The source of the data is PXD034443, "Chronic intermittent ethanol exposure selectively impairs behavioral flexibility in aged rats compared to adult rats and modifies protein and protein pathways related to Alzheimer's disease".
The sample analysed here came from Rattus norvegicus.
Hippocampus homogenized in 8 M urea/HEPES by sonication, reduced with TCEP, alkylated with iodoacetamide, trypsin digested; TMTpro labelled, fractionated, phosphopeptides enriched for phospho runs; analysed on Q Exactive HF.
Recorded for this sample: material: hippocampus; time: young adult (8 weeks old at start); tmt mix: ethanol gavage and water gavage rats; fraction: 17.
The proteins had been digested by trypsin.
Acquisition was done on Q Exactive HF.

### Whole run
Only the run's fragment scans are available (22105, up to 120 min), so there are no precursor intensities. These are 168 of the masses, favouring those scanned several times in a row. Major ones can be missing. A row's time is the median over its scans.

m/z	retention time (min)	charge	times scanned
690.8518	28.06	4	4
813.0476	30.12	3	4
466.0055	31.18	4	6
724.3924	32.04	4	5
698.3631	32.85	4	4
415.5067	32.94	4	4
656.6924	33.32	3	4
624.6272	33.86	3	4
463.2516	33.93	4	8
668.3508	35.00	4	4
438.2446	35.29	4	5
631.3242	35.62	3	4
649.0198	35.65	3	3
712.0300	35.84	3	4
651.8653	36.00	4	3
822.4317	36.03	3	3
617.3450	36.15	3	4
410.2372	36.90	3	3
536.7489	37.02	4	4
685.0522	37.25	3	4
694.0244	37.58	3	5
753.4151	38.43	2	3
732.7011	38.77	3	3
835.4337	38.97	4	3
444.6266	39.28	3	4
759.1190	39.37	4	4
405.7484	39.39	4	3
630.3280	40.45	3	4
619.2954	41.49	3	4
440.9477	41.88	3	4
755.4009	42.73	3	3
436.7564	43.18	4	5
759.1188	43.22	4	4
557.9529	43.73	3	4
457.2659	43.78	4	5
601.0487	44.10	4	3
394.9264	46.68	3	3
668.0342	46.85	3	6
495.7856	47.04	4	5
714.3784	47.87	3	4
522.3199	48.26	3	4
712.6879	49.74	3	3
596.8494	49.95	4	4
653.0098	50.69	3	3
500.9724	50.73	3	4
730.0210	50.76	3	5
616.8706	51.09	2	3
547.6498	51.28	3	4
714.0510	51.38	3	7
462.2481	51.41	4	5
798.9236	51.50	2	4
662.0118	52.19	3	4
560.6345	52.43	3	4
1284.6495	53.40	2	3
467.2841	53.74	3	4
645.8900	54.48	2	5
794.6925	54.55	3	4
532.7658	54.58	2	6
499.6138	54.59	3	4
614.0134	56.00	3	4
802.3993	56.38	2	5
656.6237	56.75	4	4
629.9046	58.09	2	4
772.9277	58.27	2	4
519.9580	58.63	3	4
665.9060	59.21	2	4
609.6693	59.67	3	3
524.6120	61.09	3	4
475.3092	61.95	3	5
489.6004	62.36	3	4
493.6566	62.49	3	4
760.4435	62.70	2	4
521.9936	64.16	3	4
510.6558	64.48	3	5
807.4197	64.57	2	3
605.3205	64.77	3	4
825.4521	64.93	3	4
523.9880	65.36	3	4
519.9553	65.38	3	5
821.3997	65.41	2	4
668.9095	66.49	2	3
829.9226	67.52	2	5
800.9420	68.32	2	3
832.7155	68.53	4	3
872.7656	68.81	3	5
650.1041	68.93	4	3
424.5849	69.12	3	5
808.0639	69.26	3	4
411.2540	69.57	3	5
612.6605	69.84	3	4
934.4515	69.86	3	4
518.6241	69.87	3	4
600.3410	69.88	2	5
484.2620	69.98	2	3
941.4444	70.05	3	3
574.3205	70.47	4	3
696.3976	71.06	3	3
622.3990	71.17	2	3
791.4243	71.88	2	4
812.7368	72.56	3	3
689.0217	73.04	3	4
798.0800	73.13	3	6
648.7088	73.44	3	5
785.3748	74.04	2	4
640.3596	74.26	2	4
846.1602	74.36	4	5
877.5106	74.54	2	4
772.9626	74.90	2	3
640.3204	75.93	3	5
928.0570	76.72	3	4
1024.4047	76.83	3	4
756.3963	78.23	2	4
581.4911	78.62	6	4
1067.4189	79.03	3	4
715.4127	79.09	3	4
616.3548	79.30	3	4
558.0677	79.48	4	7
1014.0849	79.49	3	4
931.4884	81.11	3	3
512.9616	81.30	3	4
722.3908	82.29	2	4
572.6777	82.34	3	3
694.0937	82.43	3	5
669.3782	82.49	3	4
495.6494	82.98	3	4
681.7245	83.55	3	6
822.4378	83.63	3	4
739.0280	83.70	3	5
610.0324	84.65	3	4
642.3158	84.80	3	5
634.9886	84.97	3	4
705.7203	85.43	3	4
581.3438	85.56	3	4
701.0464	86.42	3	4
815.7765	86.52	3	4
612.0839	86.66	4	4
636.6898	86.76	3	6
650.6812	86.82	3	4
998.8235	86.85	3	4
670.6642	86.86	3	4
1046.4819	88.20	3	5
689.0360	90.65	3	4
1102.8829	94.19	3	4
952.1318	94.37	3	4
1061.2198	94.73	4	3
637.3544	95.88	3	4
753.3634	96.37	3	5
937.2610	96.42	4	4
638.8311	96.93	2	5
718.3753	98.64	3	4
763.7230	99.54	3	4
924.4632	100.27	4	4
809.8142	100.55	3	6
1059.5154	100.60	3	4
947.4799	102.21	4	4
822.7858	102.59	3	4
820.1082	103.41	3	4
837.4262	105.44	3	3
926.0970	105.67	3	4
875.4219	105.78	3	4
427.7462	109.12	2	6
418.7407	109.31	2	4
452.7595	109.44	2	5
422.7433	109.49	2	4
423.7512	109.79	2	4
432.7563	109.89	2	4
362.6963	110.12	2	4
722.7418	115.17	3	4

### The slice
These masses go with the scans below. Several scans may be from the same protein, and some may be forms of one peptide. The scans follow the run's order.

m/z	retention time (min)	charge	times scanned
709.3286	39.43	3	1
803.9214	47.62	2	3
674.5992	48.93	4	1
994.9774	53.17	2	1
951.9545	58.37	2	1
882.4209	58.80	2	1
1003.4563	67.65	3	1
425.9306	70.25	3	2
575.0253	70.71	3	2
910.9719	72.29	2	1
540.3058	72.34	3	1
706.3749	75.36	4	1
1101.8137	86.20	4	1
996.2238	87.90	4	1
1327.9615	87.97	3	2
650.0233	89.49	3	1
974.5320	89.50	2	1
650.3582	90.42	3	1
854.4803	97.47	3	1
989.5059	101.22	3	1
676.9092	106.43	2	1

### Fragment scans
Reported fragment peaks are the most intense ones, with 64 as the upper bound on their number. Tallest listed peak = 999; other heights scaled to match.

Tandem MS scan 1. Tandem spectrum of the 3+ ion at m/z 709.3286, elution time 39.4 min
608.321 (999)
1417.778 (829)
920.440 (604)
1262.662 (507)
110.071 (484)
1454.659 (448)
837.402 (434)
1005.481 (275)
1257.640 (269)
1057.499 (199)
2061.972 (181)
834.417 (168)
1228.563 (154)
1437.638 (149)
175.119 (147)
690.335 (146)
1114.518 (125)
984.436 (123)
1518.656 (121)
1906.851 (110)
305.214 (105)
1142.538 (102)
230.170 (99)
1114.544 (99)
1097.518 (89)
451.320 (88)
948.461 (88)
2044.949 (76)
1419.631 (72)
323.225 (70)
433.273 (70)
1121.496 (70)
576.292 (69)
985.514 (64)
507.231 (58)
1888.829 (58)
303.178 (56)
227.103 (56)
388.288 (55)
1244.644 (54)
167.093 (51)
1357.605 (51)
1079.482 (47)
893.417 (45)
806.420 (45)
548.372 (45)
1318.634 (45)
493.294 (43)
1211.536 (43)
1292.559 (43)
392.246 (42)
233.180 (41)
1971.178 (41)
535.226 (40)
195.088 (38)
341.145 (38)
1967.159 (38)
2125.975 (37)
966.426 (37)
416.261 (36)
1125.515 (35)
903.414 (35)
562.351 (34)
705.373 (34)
Peptide candidates:
1. [+304.2071]-STDPENGHM[+15.9949]FNC[+57.0215]IQR, probability 99%
From: Microsomal glutathione S-transferase 3 (Mgst3, D4ADS4)
Explained peaks: 110.071 is H immonium, 167.093 is internal-GH-CO, 175.119 is y1+, 195.088 is internal-GH, 227.103 is internal-PE, 303.178 is y2+, 305.214 is cleaved tag, 341.145 is internal-PEN, 392.246 is b1+, 416.261 is y3+, 493.294 is b2+, 535.226 is internal-PENGH, 576.292 is y4+, 608.321 is b3+, 690.335 is y5+, 705.373 is b4+, 806.420 is a5+, 834.417 is b5+, 837.402 is y6+, 920.440 is y7-CH4SO+, 948.461 is b6+, 984.436 is y7+, 1005.481 is b7+, 1057.499 is y8-CH4SO+, 1114.518 is y9-CH4SO+, 1114.544 is a8+, 1121.496 is y8+, 1125.515 is b8-NH3+, 1142.538 is b8+, 1228.563 is y10-CH4SO+, 1292.559 is y10+, 1357.605 is y11-CH4SO+, 1454.659 is y12-CH4SO+, 1518.656 is y12+, 2125.975 is p+

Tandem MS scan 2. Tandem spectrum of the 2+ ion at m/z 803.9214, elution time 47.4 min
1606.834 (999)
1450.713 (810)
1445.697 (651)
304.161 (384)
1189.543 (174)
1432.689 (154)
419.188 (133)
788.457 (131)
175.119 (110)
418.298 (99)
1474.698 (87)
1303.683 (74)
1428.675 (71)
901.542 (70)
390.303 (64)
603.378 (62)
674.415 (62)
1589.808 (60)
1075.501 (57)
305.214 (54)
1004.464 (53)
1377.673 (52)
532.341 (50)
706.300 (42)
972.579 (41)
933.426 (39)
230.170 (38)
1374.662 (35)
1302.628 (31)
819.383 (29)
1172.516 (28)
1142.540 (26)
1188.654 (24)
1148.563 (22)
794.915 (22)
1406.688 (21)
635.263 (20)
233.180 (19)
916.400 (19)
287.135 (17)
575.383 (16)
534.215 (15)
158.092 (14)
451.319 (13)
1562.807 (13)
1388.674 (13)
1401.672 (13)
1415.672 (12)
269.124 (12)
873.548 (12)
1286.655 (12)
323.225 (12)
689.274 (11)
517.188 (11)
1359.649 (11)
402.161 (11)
Peptide candidates:
1. [+304.2071]-INAANIATDDER, probability 99%
From: Sodium/potassium-transporting ATPase subunit beta-2 (Atp1b2, P13638)
Explained peaks: 158.092 is y1-NH3+, 175.119 is y1+, 287.135 is y2-NH3+, 304.161 is y2+, 305.214 is cleaved tag, 390.303 is a1+, 402.161 is y3-NH3+, 418.298 is b1+, 419.188 is y3+, 517.188 is y4-NH3+, 532.341 is b2+, 534.215 is y4+, 575.383 is a3+, 603.378 is b3+, 635.263 is y5+, 674.415 is b4+, 689.274 is y6-NH3+, 706.300 is y6+, 788.457 is b5+, 794.915 is p-H2O++, 819.383 is y7+, 873.548 is a6+, 901.542 is b6+, 916.400 is y8-NH3+, 933.426 is y8+, 972.579 is b7+, 1004.464 is y9+, 1075.501 is y10+, 1172.516 is y11-NH3+, 1188.654 is b9+, 1189.543 is y11+, 1286.655 is b10-NH3+, 1303.683 is b10+, 1606.834 is p+

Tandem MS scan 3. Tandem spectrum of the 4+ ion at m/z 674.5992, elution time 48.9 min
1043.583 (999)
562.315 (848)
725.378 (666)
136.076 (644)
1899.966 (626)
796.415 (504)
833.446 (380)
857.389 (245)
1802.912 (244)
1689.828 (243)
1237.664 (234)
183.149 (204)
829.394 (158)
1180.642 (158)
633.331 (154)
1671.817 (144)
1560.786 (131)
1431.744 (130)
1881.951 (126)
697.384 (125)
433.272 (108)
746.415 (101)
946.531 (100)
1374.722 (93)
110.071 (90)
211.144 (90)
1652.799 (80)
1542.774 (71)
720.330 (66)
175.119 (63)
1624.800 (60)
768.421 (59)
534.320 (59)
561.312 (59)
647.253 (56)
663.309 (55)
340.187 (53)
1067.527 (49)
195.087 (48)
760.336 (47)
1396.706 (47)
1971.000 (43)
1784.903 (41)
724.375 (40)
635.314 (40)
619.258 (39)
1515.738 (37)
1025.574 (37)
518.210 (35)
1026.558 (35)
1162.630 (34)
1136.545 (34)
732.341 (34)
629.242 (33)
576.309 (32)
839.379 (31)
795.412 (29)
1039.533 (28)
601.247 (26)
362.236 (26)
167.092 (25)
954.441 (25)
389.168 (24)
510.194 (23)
Peptide candidates:
1. [+304.2071]-GAEYAPLEEGHGHPLSLGNTSVR, probability 99%
From: Probable proton-coupled zinc antiporter SLC30A3 (Slc30a3, Q6QIX3)
Explained peaks: 110.071 is H immonium, 136.076 is Y immonium, 167.092 is internal-GH-CO, 175.119 is y1+, 183.149 is internal-PL-CO, 195.087 is internal-GH, 211.144 is internal-PL, 340.187 is internal-PLE, 362.236 is b1+, 389.168 is internal-GHGH, 433.272 is b2+, 534.320 is a3+, 562.315 is b3+, 576.309 is y5+, 633.331 is y6+, 663.309 is internal-PLEEGH, 697.384 is a4+, 725.378 is b4+, 746.415 is y7+, 768.421 is a5+, 796.415 is b5+, 833.446 is y8+, 946.531 is y9+, 1025.574 is y10-H2O+, 1026.558 is y10-NH3+, 1043.583 is y10+, 1067.527 is y20++, 1162.630 is y11-H2O+, 1180.642 is y11+, 1237.664 is y12+, 1374.722 is y13+, 1431.744 is y14+, 1515.738 is b12+, 1542.774 is y15-H2O+, 1560.786 is y15+, 1624.800 is a13+, 1652.799 is b13+, 1671.817 is y16-H2O+, 1689.828 is y16+, 1784.903 is y17-H2O+, 1802.912 is y17+, 1881.951 is y18-H2O+, 1899.966 is y18+, 1971.000 is y19+

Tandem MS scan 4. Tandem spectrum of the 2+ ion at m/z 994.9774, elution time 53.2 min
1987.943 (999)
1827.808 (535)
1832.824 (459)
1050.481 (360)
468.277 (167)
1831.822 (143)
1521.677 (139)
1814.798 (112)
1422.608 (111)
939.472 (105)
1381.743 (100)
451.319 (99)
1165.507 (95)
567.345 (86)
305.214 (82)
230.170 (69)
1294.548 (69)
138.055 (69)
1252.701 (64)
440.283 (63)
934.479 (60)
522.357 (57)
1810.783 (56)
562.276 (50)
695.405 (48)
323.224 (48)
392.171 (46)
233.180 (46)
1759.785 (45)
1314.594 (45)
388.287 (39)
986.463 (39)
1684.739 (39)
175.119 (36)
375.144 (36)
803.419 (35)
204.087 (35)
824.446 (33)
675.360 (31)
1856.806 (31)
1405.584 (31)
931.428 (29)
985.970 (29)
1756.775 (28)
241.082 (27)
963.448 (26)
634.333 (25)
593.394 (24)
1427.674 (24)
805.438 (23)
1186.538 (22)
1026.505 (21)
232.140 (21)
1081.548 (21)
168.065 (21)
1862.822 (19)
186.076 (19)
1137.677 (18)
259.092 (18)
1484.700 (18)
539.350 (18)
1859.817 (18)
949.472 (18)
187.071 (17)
Peptide candidates:
1. [+304.2071]-YVQEDSC[+57.0215]QLGIC[+57.0215]GR, probability 99%
From: Myotubularin-related protein 12 (Mtmr12, Q5FVM6)
Explained peaks: 175.119 is y1+, 232.140 is y2+, 305.214 is cleaved tag, 375.144 is y3-NH3+, 392.171 is y3+, 440.283 is a1+, 468.277 is b1+, 539.350 is a2+, 562.276 is y5+, 567.345 is b2+, 675.360 is y6+, 695.405 is b3+, 803.419 is y7+, 824.446 is b4+, 939.472 is b5+, 963.448 is y8+, 985.970 is p-H2O++, 986.463 is p-NH3++, 1026.505 is b6+, 1050.481 is y9+, 1165.507 is y10+, 1186.538 is b7+, 1294.548 is y11+, 1314.594 is b8+, 1405.584 is y12-NH3+, 1422.608 is y12+, 1427.674 is b9+, 1484.700 is b10+, 1521.677 is y13+

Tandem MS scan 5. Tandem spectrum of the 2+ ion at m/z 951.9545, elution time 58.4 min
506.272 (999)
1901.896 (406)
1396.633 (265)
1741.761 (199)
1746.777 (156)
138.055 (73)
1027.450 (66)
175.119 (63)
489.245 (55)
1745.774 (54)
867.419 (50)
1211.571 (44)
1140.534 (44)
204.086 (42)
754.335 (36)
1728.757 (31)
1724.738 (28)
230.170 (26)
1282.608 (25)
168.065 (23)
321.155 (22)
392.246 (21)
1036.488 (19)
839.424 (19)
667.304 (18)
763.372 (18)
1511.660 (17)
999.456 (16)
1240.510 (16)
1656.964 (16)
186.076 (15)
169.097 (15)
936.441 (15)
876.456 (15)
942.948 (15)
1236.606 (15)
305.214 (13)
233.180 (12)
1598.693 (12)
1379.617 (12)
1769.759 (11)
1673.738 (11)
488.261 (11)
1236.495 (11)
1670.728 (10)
Peptide candidates:
1. [+304.2071]-SDC[+57.0215]SLC[+57.0215]LAADPAYR, probability 99%
From: Plexin-B2 (Plxnb2, A6K7K6)
Explained peaks: 169.097 is internal-PA, 175.119 is y1+, 305.214 is cleaved tag, 321.155 is y2-NH3+, 392.246 is b1+, 488.261 is y4-H2O+, 489.245 is y4-NH3+, 506.272 is y4+, 667.304 is b3+, 754.335 is b4+, 763.372 is y7+, 839.424 is a5+, 867.419 is b5+, 876.456 is y8+, 942.948 is p-H2O++, 999.456 is a6+, 1027.450 is b6+, 1036.488 is y9+, 1140.534 is b7+, 1211.571 is b8+, 1236.606 is y11+, 1282.608 is b9+, 1379.617 is b10-H2O+, 1396.633 is y12+, 1511.660 is y13+

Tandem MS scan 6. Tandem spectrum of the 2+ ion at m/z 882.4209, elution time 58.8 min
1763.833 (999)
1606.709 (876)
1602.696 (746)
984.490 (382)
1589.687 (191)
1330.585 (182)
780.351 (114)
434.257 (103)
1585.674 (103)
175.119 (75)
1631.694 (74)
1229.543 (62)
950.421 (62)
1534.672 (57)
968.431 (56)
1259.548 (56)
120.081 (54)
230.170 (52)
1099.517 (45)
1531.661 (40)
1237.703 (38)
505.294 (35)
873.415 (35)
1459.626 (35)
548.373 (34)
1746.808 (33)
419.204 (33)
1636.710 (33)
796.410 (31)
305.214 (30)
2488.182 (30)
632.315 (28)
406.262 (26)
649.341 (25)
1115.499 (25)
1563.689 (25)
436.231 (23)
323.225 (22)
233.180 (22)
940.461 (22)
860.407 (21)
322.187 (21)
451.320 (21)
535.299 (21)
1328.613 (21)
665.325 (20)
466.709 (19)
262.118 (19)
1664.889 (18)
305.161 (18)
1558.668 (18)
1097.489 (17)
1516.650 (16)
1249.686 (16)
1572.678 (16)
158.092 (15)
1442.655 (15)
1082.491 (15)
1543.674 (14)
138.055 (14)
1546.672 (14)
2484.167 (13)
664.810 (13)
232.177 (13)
Peptide candidates:
1. [+304.2071]-EAC[+57.0215]DTSFNVNFR, probability 99%
From: L-xylulose reductase (Dcxr, Q920P0)
Explained peaks: 120.081 is F immonium, 158.092 is y1-NH3+, 175.119 is y1+, 305.161 is y2-NH3+, 305.214 is cleaved tag, 322.187 is y2+, 406.262 is a1+, 419.204 is y3-NH3+, 434.257 is b1+, 436.231 is y3+, 505.294 is b2+, 535.299 is y4+, 632.315 is y5-NH3+, 649.341 is y5+, 665.325 is b3+, 780.351 is b4+, 796.410 is y6+, 873.415 is p-H2O++, 950.421 is b6-H2O+, 968.431 is b6+, 984.490 is y8+, 1082.491 is y9-NH3+, 1097.489 is b7-H2O+, 1099.517 is y9+, 1115.499 is b7+, 1229.543 is b8+, 1259.548 is y10+, 1328.613 is b9+, 1330.585 is y11+, 1442.655 is b10+, 1763.833 is p+

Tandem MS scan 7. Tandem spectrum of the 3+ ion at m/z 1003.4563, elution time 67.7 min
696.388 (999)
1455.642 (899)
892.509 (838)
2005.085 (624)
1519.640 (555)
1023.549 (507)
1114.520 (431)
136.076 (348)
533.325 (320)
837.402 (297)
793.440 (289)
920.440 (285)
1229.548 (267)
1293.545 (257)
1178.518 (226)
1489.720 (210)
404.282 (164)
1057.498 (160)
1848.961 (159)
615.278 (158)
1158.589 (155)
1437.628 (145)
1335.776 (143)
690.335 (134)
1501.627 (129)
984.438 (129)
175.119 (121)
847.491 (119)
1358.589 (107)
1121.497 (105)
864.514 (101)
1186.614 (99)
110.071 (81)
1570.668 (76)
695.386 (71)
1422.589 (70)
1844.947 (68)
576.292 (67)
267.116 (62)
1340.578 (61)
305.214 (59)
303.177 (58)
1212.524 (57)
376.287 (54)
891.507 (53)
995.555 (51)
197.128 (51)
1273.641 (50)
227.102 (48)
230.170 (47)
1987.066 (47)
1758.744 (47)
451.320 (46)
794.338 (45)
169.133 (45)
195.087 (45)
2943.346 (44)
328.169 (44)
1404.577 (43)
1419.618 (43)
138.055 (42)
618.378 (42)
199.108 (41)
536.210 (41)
Compared with scan 1, the neutral mass is about 882.38 Da heavier. Recurring here: that scan's y1+, y2+, y4+, y5+, y6+, y7+ and y8+.
Peptide candidates:
1. [+304.2071]-VEYPVMYSTDPEN[+0.9840]GHM[+15.9949]FNC[+57.0215]IQR, probability 99%
From: Microsomal glutathione S-transferase 3 (Mgst3, D4ADS4)
Explained peaks: 110.071 is H immonium, 136.076 is Y immonium, 169.133 is internal-PV-CO, 175.119 is y1+, 195.087 is internal-GH, 197.128 is internal-PV, 199.108 is internal-PE-CO, 227.102 is internal-PE, 303.177 is y2+, 305.214 is cleaved tag, 328.169 is internal-PVM, 376.287 is a1+, 404.282 is b1+, 533.325 is b2+, 536.210 is internal-PEN[+0.9840]GH, 576.292 is y4+, 690.335 is y5+, 696.388 is b3+, 793.440 is b4+, 837.402 is y6+, 864.514 is a5+, 892.509 is b5+, 920.440 is y7-CH4SO+, 984.438 is y7+, 995.555 is a6+, 1023.549 is b6+, 1057.498 is y8-CH4SO+, 1114.520 is y9-CH4SO+, 1121.497 is y8+, 1178.518 is y9+, 1186.614 is b7+, 1229.548 is y10-CH4SO+, 1273.641 is b8+, 1293.545 is y10+, 1358.589 is y11-CH4SO+, 1404.577 is y11-H2O+, 1422.589 is y11+, 1455.642 is y12-CH4SO+, 1489.720 is b10+, 1501.627 is y12-H2O+, 1519.640 is y12+, 1570.668 is y13-CH4SO+, 1758.744 is y15-CH4SO+

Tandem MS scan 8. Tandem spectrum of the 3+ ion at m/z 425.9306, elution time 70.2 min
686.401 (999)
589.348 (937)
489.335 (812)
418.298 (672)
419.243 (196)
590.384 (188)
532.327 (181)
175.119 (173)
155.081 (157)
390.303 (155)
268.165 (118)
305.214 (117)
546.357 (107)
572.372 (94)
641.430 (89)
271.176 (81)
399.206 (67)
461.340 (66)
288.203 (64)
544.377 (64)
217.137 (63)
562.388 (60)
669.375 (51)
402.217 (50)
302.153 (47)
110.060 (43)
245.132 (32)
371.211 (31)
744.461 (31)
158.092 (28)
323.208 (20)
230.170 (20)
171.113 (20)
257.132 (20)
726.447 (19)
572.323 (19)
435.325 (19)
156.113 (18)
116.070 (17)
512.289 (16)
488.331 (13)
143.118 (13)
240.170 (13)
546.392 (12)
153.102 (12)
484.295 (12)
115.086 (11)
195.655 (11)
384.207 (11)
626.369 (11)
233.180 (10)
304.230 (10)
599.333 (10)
Peptide candidates:
1. [+304.2071]-LATPGLMIR, probability 99%
From: Sodium/potassium-transporting ATPase subunit beta-2 (Atp1b2, P13638)
Explained peaks: 143.118 is internal-GL-CO, 155.081 is internal-PG, 158.092 is y1-NH3+, 171.113 is internal-GL, 175.119 is y1+, 217.137 is internal-LM-CO, 245.132 is internal-LM, 268.165 is internal-PGL, 271.176 is y2-NH3+, 288.203 is y2+, 302.153 is internal-GLM, 305.214 is cleaved tag, 390.303 is a1+, 399.206 is internal-PGLM, 402.217 is y3-NH3+, 418.298 is b1+, 419.243 is y3+, 461.340 is a2+, 489.335 is b2+, 512.289 is internal-PGLMI, 532.327 is y4+, 562.388 is a3+, 572.323 is y5-NH3+, 572.372 is b3-H2O+, 589.348 is y5+, 590.384 is b3+, 669.375 is y6-NH3+, 686.401 is y6+, 726.447 is b5-H2O+, 744.461 is b5+

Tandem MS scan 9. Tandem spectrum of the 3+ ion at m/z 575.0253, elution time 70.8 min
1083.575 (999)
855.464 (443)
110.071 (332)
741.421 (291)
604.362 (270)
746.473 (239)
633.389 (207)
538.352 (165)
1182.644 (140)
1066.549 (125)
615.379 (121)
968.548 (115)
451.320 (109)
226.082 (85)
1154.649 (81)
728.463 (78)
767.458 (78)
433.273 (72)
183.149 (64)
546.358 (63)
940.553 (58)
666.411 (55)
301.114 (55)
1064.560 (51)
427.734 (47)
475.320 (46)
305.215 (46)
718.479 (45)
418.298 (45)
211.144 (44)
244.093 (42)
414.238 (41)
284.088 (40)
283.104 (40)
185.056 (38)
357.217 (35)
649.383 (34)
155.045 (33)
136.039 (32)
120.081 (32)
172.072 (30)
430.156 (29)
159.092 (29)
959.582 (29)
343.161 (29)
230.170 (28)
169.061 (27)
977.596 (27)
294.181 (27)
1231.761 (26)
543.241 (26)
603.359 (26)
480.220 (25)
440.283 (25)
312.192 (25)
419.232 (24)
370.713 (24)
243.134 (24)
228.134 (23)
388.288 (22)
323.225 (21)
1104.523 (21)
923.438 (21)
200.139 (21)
Peptide candidates:
1. [+304.2071]-QLSLPLTQSK[+304.2071], probability 99%
From: Myotubularin-related protein 12 (Mtmr12, Q5FVM6)
Explained peaks: 294.181 is internal-PLT-H2O, 305.215 is cleaved tag, 312.192 is internal-PLT, 433.273 is b1+, 451.320 is y1+, 538.352 is y2+, 546.358 is b2+, 615.379 is b3-H2O+, 633.389 is b3+, 649.383 is y3-NH3+, 666.411 is y3+, 718.479 is a4+, 728.463 is b4-H2O+, 746.473 is b4+, 767.458 is y4+, 959.582 is y6-H2O+, 977.596 is y6+

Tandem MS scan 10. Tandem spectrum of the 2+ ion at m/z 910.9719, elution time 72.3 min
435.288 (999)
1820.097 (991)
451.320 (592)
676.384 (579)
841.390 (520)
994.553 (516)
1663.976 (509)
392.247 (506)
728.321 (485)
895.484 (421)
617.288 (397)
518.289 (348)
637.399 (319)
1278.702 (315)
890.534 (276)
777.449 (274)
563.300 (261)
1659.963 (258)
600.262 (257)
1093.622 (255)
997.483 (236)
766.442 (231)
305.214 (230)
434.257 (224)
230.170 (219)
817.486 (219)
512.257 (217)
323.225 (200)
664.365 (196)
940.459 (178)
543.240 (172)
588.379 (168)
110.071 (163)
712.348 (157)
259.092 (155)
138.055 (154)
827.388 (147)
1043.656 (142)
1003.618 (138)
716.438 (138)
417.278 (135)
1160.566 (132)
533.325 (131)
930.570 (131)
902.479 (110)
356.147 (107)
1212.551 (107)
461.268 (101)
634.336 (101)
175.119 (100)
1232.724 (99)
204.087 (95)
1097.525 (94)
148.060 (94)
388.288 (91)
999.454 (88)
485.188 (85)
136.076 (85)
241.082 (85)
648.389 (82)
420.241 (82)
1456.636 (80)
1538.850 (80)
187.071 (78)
Peptide candidates:
1. [+304.2071]-SC[+47.9847]GQVVEEWK[+304.2071], probability 90%
From: Sodium/potassium-transporting ATPase subunit beta-2 (Atp1b2, P13638)
Explained peaks: 305.214 is cleaved tag, 392.247 is b1+, 451.320 is y1+, 543.240 is b2+, 600.262 is b3+, 637.399 is y2+, 728.321 is b4+, 766.442 is y3+, 827.388 is b5+, 895.484 is y4+, 994.553 is y5+, 1093.622 is y6+, 1278.702 is y8+

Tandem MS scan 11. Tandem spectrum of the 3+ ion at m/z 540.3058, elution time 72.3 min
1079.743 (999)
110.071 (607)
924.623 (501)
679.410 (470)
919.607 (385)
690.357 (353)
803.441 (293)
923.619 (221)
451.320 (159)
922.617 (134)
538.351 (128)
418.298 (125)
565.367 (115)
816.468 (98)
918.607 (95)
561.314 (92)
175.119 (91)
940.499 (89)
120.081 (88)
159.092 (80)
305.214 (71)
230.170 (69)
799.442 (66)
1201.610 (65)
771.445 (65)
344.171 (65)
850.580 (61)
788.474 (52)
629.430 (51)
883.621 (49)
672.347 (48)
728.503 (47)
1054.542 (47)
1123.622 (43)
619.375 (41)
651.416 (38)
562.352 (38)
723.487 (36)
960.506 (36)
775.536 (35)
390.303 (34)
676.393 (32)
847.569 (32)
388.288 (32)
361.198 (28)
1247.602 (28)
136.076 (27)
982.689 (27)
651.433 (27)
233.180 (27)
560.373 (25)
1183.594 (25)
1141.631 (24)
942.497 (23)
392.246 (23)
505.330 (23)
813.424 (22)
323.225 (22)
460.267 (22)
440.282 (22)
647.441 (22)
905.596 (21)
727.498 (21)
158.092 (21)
Peptide candidates:
1. [+304.2071]-LFNHLETVWR, probability 99%
From: Coenzyme Q-binding protein COQ10 homolog B, mitochondrial (Coq10b, Q5I0I9)
Explained peaks: 110.071 is H immonium, 120.081 is F immonium, 158.092 is y1-NH3+, 159.092 is W immonium, 175.119 is y1+, 305.214 is cleaved tag, 344.171 is y2-NH3+, 361.198 is y2+, 390.303 is a1+, 418.298 is b1+, 460.267 is y3+, 561.314 is y4+, 565.367 is b2+, 651.416 is a3+, 672.347 is y5-H2O+, 679.410 is b3+, 690.357 is y5+, 788.474 is a4+, 799.442 is b4-NH3+, 803.441 is y6+, 816.468 is b4+, 940.499 is y7+, 1054.542 is y8+, 1141.631 is b7-H2O+, 1183.594 is y9-H2O+, 1201.610 is y9+

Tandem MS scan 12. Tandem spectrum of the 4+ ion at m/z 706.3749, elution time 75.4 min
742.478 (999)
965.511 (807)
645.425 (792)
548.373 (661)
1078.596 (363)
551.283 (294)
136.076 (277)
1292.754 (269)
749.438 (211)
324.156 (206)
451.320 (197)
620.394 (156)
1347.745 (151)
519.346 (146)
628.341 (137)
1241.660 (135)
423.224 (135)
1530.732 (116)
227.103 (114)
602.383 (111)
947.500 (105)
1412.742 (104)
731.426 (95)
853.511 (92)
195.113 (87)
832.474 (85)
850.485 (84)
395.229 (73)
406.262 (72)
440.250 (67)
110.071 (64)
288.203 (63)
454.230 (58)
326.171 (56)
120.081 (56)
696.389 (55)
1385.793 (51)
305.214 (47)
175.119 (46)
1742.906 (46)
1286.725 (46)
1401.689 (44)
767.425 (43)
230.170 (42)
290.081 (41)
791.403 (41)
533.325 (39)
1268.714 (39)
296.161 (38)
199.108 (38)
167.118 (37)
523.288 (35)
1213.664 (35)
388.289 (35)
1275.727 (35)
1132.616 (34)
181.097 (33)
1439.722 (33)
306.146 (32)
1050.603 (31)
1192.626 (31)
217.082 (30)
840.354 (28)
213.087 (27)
Peptide candidates:
1. [+304.2071]-TLTETDLYC[+57.0215]EPPEVQPPPK[+304.2071], probability 99%
From: Plexin-B2 (Plxnb2, A6K7K6)
Explained peaks: 136.076 is Y immonium, 167.118 is internal-PP-CO, 195.113 is internal-PP, 199.108 is internal-EP-CO, 217.082 is internal-TD, 227.103 is internal-EP, 290.081 is internal-C[+57.0215]E, 305.214 is cleaved tag, 306.146 is internal-EPP-H2O, 324.156 is internal-EPP, 326.171 is internal-PEV, 406.262 is b1+, 423.224 is internal-PPEV, 451.320 is y1+, 454.230 is internal-PEVQ, 519.346 is b2+, 548.373 is y2+, 551.283 is internal-PPEVQ, 602.383 is b3-H2O+, 620.394 is b3+, 645.425 is y3+, 731.426 is b4-H2O+, 742.478 is y4+, 749.438 is b4+, 832.474 is b5-H2O+, 850.485 is b5+, 853.511 is y5-NH3+, 947.500 is b6-H2O+, 965.511 is b6+, 1050.603 is a7+, 1078.596 is b7+, 1213.664 is a8+, 1241.660 is b8+, 1275.727 is y9-NH3+, 1292.754 is y9+, 1401.689 is b9+, 1530.732 is b10+

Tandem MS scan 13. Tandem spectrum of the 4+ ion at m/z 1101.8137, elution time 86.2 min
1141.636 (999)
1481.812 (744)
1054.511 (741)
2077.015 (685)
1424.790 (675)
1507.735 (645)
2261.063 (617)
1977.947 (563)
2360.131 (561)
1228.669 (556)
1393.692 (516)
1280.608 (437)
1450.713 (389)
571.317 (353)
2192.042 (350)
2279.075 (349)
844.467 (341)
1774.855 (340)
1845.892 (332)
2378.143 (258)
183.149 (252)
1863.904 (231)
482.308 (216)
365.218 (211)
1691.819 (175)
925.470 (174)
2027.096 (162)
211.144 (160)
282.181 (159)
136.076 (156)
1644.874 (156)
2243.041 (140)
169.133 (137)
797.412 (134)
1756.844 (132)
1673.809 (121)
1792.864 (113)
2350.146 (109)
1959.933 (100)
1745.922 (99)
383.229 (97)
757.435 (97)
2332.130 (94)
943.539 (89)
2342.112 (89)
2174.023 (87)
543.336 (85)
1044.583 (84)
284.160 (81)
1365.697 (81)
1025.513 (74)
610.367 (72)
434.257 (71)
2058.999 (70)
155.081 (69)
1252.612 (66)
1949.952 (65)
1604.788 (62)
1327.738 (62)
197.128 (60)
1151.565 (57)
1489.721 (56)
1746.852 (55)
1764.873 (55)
Peptide candidates:
1. [+304.2071]-EHPEQEPELGGPSTANVDSVPIATYGPVSPTVSFQPLPR, probability 99%
From: Mitochondrial antiviral-signaling protein (Mavs, Q66HG9)
Explained peaks: 136.076 is Y immonium, 155.081 is internal-GP, 169.133 is internal-VP-CO, 183.149 is internal-PI-CO, 197.128 is internal-VP, 211.144 is internal-PI, 282.181 is internal-PIA, 284.160 is internal-SVP, 383.229 is internal-PIAT, 434.257 is b1+, 482.308 is y4+, 571.317 is b2+, 610.367 is y5+, 757.435 is y6+, 797.412 is b4+, 844.467 is y7+, 925.470 is b5+, 943.539 is y8+, 1044.583 is y9+, 1054.511 is b6+, 1141.636 is y10+, 1151.565 is b7+, 1228.669 is y11+, 1252.612 is a8+, 1280.608 is b8+, 1327.738 is y12+, 1365.697 is a9+, 1393.692 is b9+, 1424.790 is y13+, 1450.713 is b10+, 1481.812 is y14+, 1489.721 is b11-H2O+, 1507.735 is b11+, 1604.788 is b12+, 1644.874 is y15+, 1673.809 is b13-H2O+, 1691.819 is b13+, 1745.922 is y16+, 1764.873 is a14+, 1774.855 is b14-H2O+, 1792.864 is b14+, 1845.892 is b15-H2O+, 1863.904 is b15+, 1949.952 is a16+, 1959.933 is b16-H2O+, 1977.947 is b16+, 2027.096 is y19+, 2058.999 is b17-H2O+, 2077.015 is b17+, 2174.023 is b18-H2O+, 2192.042 is b18+, 2261.063 is b19-H2O+, 2279.075 is b19+, 2350.146 is a20+, 2360.131 is b20-H2O+, 2378.143 is b20+

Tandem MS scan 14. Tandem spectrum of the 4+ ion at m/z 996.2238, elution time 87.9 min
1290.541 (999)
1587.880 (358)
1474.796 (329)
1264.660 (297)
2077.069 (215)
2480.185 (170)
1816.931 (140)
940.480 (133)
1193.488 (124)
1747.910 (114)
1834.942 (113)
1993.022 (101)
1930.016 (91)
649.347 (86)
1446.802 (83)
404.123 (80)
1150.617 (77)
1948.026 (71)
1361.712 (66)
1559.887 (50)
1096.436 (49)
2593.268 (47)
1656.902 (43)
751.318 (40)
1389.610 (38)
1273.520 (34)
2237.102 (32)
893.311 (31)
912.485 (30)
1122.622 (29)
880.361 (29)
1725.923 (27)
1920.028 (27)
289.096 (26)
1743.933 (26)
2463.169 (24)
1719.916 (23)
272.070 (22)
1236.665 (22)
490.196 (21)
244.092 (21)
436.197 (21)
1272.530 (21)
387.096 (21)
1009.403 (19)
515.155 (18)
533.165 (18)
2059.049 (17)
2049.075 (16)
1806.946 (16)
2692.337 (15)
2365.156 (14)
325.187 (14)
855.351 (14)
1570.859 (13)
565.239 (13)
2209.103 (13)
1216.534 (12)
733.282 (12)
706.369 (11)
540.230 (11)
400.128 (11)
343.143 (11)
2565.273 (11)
Peptide candidates:
1. [+304.2071]-TQDGPHPINPLIC[+57.0215]SLEC[+57.0215]QDLVPPSEEWETC[+57.0215]R, probability 99%
From: Proenkephalin-B (Pdyn, P06300)
Explained peaks: 244.092 is internal-QD, 289.096 is internal-C[+57.0215]Q, 325.187 is internal-PIN, 404.123 is internal-C[+57.0215]QD, 436.197 is y3+, 490.196 is internal-C[+57.0215]SLE, 533.165 is internal-EC[+57.0215]QD, 540.230 is internal-PPSEE, 565.239 is y4+, 649.347 is b3+, 706.369 is b4+, 751.318 is y5+, 880.361 is y6+, 912.485 is a6+, 940.480 is b6+, 1009.403 is y7+, 1096.436 is y8+, 1122.622 is a8+, 1150.617 is b8+, 1193.488 is y9+, 1236.665 is a9+, 1264.660 is b9+, 1272.530 is y10-H2O+, 1273.520 is y10-NH3+, 1290.541 is y10+, 1361.712 is b10+, 1389.610 is y11+, 1446.802 is a11+, 1474.796 is b11+, 1559.887 is a12+, 1570.859 is b12-NH3+, 1587.880 is b12+, 1719.916 is a13+, 1747.910 is b13+, 1806.946 is a14+, 1816.931 is b14-H2O+, 1834.942 is b14+, 1920.028 is a15+, 1930.016 is b15-H2O+, 1948.026 is b15+, 2049.075 is a16+, 2059.049 is b16-H2O+, 2077.069 is b16+, 2209.103 is a17+, 2237.102 is b17+, 2365.156 is b18+, 2463.169 is b19-NH3+, 2480.185 is b19+, 2565.273 is a20+, 2593.268 is b20+, 2692.337 is b21+

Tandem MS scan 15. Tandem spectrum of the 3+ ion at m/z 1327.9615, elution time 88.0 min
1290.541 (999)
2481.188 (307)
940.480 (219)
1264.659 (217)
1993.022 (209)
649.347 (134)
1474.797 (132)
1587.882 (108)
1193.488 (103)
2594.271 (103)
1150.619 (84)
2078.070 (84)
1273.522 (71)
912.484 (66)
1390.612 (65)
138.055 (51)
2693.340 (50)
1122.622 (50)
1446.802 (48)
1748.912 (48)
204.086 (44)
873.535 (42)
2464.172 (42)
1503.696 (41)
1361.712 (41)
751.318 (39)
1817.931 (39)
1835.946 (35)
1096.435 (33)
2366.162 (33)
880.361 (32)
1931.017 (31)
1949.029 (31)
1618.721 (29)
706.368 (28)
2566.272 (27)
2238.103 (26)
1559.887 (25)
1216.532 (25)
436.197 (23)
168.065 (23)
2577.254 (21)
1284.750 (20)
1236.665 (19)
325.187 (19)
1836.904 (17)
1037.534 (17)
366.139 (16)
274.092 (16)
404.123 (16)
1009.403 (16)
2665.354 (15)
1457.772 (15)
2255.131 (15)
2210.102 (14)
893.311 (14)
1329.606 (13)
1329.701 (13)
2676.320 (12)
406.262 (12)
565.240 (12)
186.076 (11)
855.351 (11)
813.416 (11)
Same neutral mass as scan 14, at another charge and at about the same time. Shared peaks include scan 14's y3+, y4+, y5+, y6+, y7+, y8+, y9+ and y10+.
Peptide candidates:
1. [+304.2071]-TQDGPHPINPLIC[+57.0215]SLEC[+57.0215]QDLVPPSEEWETC[+57.0215]R, probability 99%
From: Proenkephalin-B (Pdyn, P06300)
Explained peaks: 325.187 is internal-PIN, 404.123 is internal-C[+57.0215]QD, 406.262 is b1+, 436.197 is y3+, 565.240 is y4+, 649.347 is b3+, 706.368 is b4+, 751.318 is y5+, 880.361 is y6+, 912.484 is a6+, 940.480 is b6+, 1009.403 is y7+, 1037.534 is b7+, 1096.435 is y8+, 1122.622 is a8+, 1150.619 is b8+, 1193.488 is y9+, 1236.665 is a9+, 1264.659 is b9+, 1273.522 is y10-NH3+, 1290.541 is y10+, 1361.712 is b10+, 1446.802 is a11+, 1457.772 is b11-NH3+, 1474.797 is b11+, 1559.887 is a12+, 1587.882 is b12+, 1817.931 is b14-NH3+

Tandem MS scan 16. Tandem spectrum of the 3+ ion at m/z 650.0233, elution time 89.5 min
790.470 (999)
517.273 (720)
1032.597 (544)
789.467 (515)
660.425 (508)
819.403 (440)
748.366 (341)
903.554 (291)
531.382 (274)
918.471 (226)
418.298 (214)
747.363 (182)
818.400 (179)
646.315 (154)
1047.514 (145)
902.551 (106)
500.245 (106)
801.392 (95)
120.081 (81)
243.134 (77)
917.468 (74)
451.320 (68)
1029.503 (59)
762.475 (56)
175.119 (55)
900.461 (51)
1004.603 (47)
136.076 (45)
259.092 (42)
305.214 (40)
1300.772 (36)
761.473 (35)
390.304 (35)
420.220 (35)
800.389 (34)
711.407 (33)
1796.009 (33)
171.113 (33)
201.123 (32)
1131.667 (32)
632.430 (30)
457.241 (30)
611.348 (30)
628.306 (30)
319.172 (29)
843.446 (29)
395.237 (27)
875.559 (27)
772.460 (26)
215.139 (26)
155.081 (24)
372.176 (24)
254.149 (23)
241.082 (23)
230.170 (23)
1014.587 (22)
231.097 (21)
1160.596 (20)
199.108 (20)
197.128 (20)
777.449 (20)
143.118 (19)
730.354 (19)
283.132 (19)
Peptide candidates:
1. [+304.2071]-LLEELEVATEPTGSR, probability 99%
From: Immunoglobulin-binding protein 1 (Igbp1, O08836)
Explained peaks: 143.118 is internal-VA-CO, 171.113 is internal-VA, 175.119 is y1+, 199.108 is internal-PT, 215.139 is internal-LE-CO, 231.097 is internal-TE, 241.082 is internal-EE-H2O, 243.134 is internal-LE, 259.092 is internal-EE, 305.214 is cleaved tag, 319.172 is y3+, 372.176 is internal-LEE, 390.304 is a1+, 418.298 is b1+, 420.220 is y4+, 500.245 is y5-NH3+, 517.273 is y5+, 531.382 is b2+, 628.306 is y6-H2O+, 632.430 is a3+, 646.315 is y6+, 660.425 is b3+, 747.363 is y7+, 761.473 is a4+, 789.467 is b4+, 800.389 is y8-H2O+, 818.400 is y8+, 902.551 is b5+, 917.468 is y9+

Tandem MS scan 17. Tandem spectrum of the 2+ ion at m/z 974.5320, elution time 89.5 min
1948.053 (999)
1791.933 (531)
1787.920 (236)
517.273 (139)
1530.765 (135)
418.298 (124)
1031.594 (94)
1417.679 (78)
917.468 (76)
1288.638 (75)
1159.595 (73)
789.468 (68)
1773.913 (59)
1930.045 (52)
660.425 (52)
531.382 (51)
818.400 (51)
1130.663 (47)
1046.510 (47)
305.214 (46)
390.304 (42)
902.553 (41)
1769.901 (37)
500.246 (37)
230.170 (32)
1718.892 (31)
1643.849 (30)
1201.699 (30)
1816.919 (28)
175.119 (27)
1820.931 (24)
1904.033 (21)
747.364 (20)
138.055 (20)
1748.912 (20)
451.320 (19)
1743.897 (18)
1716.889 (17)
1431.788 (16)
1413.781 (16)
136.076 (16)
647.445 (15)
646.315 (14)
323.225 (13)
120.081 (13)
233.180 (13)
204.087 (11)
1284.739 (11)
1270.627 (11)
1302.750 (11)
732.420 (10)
The same neutral mass as scan 16, in a different charge state and at about the same time. Recurring here: scan 16's b4+, b5+, y1+, y5+, y6+, y7+, y8+ and y9+.
Peptide candidates:
1. [+304.2071]-LLEELEVATEPTGSR, probability 99%
From: Immunoglobulin-binding protein 1 (Igbp1, O08836)
Explained peaks: 175.119 is y1+, 305.214 is cleaved tag, 390.304 is a1+, 418.298 is b1+, 500.246 is y5-NH3+, 517.273 is y5+, 531.382 is b2+, 646.315 is y6+, 660.425 is b3+, 747.364 is y7+, 789.468 is b4+, 818.400 is y8+, 902.553 is b5+, 917.468 is y9+, 1031.594 is b6+, 1046.510 is y10+, 1130.663 is b7+, 1159.595 is y11+, 1201.699 is b8+, 1270.627 is y12-H2O+, 1284.739 is b9-H2O+, 1288.638 is y12+, 1302.750 is b9+, 1413.781 is b10-H2O+, 1417.679 is y13+, 1431.788 is b10+, 1530.765 is y14+, 1948.053 is p+

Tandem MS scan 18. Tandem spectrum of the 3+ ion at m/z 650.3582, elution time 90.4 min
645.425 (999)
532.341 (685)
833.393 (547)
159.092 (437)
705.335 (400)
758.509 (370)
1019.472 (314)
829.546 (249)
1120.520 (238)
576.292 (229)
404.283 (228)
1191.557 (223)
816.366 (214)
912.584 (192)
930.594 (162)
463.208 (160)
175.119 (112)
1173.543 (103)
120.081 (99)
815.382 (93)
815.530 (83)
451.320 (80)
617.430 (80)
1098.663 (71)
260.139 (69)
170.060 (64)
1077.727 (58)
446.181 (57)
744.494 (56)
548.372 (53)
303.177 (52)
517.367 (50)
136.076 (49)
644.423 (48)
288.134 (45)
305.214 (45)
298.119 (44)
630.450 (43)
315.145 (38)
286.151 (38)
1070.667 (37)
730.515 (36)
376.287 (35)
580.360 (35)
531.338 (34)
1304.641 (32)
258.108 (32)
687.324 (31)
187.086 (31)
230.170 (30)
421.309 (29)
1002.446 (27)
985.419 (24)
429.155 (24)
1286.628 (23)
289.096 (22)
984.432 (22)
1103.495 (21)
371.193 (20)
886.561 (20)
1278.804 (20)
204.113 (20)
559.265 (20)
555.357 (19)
Peptide candidates:
1. [+304.2071]-VQLLATWQELC[+57.0215]QR, probability 99%
From: Conserved oligomeric Golgi complex subunit 7 (Cog7, Q3T1G7)
Explained peaks: 159.092 is W immonium, 175.119 is y1+, 258.108 is internal-QE, 260.139 is internal-TW-CO, 286.151 is y2-NH3+, 288.134 is internal-TW, 289.096 is internal-C[+57.0215]Q, 303.177 is y2+, 305.214 is cleaved tag, 315.145 is internal-WQ, 371.193 is internal-QEL, 376.287 is a1+, 404.283 is b1+, 446.181 is y3-NH3+, 463.208 is y3+, 532.341 is b2+, 559.265 is y4-NH3+, 576.292 is y4+, 617.430 is a3+, 645.425 is b3+, 687.324 is y5-H2O+, 705.335 is y5+, 730.515 is a4+, 758.509 is b4+, 815.382 is y6-H2O+, 816.366 is y6-NH3+, 829.546 is b5+, 833.393 is y6+, 912.584 is b6-H2O+, 930.594 is b6+, 1002.446 is y7-NH3+, 1019.472 is y7+, 1098.663 is b7-H2O+, 1103.495 is y8-NH3+, 1120.520 is y8+, 1173.543 is y9-H2O+, 1191.557 is y9+, 1286.628 is y10-H2O+, 1304.641 is y10+

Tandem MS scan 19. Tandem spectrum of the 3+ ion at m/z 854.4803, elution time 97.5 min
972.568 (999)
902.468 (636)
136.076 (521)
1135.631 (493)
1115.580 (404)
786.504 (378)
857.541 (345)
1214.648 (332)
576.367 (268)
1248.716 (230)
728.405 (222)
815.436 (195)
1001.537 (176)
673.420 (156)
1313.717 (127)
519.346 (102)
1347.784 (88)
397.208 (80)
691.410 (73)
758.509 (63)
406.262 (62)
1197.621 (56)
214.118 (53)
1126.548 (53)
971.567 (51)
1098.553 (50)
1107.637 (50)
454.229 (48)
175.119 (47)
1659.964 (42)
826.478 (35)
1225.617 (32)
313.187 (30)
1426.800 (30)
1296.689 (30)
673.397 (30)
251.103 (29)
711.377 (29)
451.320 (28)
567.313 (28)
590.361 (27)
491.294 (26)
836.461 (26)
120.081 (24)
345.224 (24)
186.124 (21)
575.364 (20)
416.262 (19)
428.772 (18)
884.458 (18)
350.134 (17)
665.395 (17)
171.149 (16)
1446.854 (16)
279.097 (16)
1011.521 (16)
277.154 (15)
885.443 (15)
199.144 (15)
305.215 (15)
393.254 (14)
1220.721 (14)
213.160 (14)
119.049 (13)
Peptide candidates:
1. [+304.2071]-TLGPLADYLVVNVSSPNTAGLR, probability 99%
From: Dihydroorotate dehydrogenase (quinone), mitochondrial (Dhodh, Q63707)
Explained peaks: 136.076 is Y immonium, 171.149 is internal-VV-CO, 175.119 is y1+, 186.124 is internal-VN-CO, 199.144 is internal-VV, 213.160 is internal-LV, 214.118 is internal-VN, 251.103 is internal-DY-CO, 277.154 is internal-YL, 279.097 is internal-DY, 305.215 is cleaved tag, 313.187 is internal-VVN, 345.224 is y3+, 350.134 is internal-ADY, 397.208 is internal-PLAD, 406.262 is b1+, 416.262 is y4+, 519.346 is b2+, 576.367 is b3+, 673.420 is b4+, 711.377 is y7-NH3+, 728.405 is y7+, 758.509 is a5+, 786.504 is b5+, 815.436 is y8+, 857.541 is b6+, 884.458 is y9-H2O+, 885.443 is y9-NH3+, 902.468 is y9+, 972.568 is b7+, 1001.537 is y10+, 1098.553 is y11-NH3+, 1107.637 is a8+, 1115.580 is y11+, 1135.631 is b8+, 1197.621 is y12-NH3+, 1214.648 is y12+, 1220.721 is a9+, 1248.716 is b9+, 1296.689 is y13-NH3+, 1313.717 is y13+, 1347.784 is b10+, 1426.800 is y14+, 1446.854 is b11+, 1659.964 is b13+

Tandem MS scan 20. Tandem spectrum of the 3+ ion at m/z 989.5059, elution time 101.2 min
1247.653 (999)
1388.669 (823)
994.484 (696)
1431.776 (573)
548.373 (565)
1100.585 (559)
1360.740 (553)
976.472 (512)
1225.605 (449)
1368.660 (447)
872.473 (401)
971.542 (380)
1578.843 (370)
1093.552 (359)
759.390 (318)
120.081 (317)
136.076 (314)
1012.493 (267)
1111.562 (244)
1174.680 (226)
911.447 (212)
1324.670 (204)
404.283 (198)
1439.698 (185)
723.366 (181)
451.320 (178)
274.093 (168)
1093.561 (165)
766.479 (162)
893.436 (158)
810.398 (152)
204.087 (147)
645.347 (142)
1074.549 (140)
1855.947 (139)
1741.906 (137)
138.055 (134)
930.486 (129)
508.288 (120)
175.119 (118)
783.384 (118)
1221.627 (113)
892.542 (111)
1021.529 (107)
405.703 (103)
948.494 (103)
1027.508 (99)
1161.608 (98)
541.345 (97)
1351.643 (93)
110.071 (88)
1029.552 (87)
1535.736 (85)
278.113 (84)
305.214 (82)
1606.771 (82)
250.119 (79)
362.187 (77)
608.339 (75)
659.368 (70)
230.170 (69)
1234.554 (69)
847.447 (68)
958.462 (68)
Peptide candidates:
1. [+304.2071]-VGM[+15.9949]DSTTVNYFALFEVINHSFVR, probability 99%
From: Sorting nexin-27 (Snx27, Q8K4V4)
Explained peaks: 110.071 is H immonium, 120.081 is F immonium, 136.076 is Y immonium, 175.119 is y1+, 250.119 is internal-NY-CO, 278.113 is internal-NY, 305.214 is cleaved tag, 404.283 is b1+, 508.288 is y4+, 608.339 is b3+, 645.347 is y5+, 659.368 is b4-CH4SO+, 723.366 is b4+, 759.390 is y6+, 810.398 is b5+, 847.447 is b6-CH4SO+, 872.473 is y7+, 893.436 is b6-H2O+, 911.447 is b6+, 948.494 is b7-CH4SO+, 971.542 is y8+, 994.484 is b7-H2O+, 1012.493 is b7+, 1093.552 is b8-H2O+, 1100.585 is y9+, 1111.562 is b8+, 1161.608 is b9-CH4SO+, 1225.605 is b9+, 1247.653 is y10+, 1324.670 is b10-CH4SO+, 1360.740 is y11+, 1388.669 is b10+, 1431.776 is y12+, 1535.736 is b11+, 1578.843 is y13+, 1606.771 is b12+, 1741.906 is y14+, 1855.947 is y15+

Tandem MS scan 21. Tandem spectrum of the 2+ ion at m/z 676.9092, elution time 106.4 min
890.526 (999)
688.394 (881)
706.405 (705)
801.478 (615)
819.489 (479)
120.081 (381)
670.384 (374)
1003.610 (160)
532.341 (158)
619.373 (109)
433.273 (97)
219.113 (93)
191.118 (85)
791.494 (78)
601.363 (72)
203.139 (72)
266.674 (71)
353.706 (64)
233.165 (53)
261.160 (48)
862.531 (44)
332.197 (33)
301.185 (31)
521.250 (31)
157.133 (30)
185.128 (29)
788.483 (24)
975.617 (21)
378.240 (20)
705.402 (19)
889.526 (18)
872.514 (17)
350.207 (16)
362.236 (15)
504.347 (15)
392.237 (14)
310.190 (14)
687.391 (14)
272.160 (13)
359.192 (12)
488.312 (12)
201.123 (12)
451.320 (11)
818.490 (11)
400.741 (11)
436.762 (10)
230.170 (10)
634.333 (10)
Peptide candidates:
1. [+304.2071]-GAVSSLALFAL, probability 99%
From: Microsomal glutathione S-transferase 3 (Mgst3, D4ADS4)
Explained peaks: 120.081 is F immonium, 185.128 is y2-H2O+, 191.118 is internal-FA-CO, 201.123 is internal-SL, 203.139 is y2+, 219.113 is internal-FA, 233.165 is internal-LF-CO, 261.160 is internal-LF, 272.160 is internal-SLA, 332.197 is y3-H2O+, 350.207 is y3+, 359.192 is internal-SSLA, 362.236 is b1+, 433.273 is b2+, 504.347 is a3+, 532.341 is b3+, 601.363 is b4-H2O+, 619.373 is b4+, 688.394 is b5-H2O+, 706.405 is b5+, 791.494 is a6+, 801.478 is b6-H2O+, 819.489 is b6+, 862.531 is a7+, 872.514 is b7-H2O+, 890.526 is b7+, 975.617 is a8+, 1003.610 is b8+

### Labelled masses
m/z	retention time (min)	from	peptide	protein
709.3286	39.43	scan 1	[+304.2071]-STDPENGHM[+15.9949]FNC[+57.0215]IQR	Mgst3
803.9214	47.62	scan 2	[+304.2071]-INAANIATDDER	Atp1b2
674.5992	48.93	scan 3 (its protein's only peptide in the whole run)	[+304.2071]-GAEYAPLEEGHGHPLSLGNTSVR	Slc30a3 (rests on one peptide)
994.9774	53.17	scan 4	[+304.2071]-YVQEDSC[+57.0215]QLGIC[+57.0215]GR	Mtmr12
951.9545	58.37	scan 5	[+304.2071]-SDC[+57.0215]SLC[+57.0215]LAADPAYR	Plxnb2
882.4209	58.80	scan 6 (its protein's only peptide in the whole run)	[+304.2071]-EAC[+57.0215]DTSFNVNFR	Dcxr (rests on one peptide)
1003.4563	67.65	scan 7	[+304.2071]-VEYPVMYSTDPEN[+0.9840]GHM[+15.9949]FNC[+57.0215]IQR	Mgst3
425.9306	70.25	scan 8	[+304.2071]-LATPGLMIR	Atp1b2
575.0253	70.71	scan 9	[+304.2071]-QLSLPLTQSK[+304.2071]	Mtmr12
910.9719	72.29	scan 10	[+304.2071]-SC[+47.9847]GQVVEEWK[+304.2071]	Atp1b2
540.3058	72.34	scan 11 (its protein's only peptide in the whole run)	[+304.2071]-LFNHLETVWR	Coq10b (rests on one peptide)
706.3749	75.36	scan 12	[+304.2071]-TLTETDLYC[+57.0215]EPPEVQPPPK[+304.2071]	Plxnb2
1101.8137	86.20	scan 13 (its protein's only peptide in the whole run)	[+304.2071]-EHPEQEPELGGPSTANVDSVPIATYGPVSPTVSFQPLPR	Mavs (rests on one peptide)
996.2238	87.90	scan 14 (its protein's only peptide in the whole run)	[+304.2071]-TQDGPHPINPLIC[+57.0215]SLEC[+57.0215]QDLVPPSEEWETC[+57.0215]R	Pdyn (rests on one peptide)
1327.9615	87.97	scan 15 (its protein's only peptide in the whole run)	[+304.2071]-TQDGPHPINPLIC[+57.0215]SLEC[+57.0215]QDLVPPSEEWETC[+57.0215]R	Pdyn (rests on one peptide)
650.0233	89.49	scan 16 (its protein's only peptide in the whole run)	[+304.2071]-LLEELEVATEPTGSR	Igbp1 (rests on one peptide)
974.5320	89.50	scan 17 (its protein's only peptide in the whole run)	[+304.2071]-LLEELEVATEPTGSR	Igbp1 (rests on one peptide)
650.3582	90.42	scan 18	[+304.2071]-VQLLATWQELC[+57.0215]QR	Cog7
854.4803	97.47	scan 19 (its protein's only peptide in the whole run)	[+304.2071]-TLGPLADYLVVNVSSPNTAGLR	Dhodh (rests on one peptide)
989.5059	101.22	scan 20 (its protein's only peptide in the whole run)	[+304.2071]-VGM[+15.9949]DSTTVNYFALFEVINHSFVR	Snx27 (rests on one peptide)
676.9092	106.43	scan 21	[+304.2071]-GAVSSLALFAL	Mgst3

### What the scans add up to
- Scans 1, 7 and 21: 3 peptides of Microsomal glutathione S-transferase 3 (Mgst3, D4ADS4). These scans cover residues 107-128 and 184-194 of its 221 residues.
- Scans 2, 8 and 10: 3 peptides of Sodium/potassium-transporting ATPase subunit beta-2 (Atp1b2, P13638). These scans cover residues 9-18, 77-85 and 263-274 of its 290 residues.
- Scans 4 and 9: 2 peptides of Myotubularin-related protein 12 (Mtmr12, Q5FVM6). These scans cover residues 62-75 and 563-572 of its 748 residues.
- Scans 5 and 12: 2 peptides of Plexin-B2 (Plxnb2, A6K7K6). These scans cover residues 767-780 and 1144-1162 of its 1841 residues.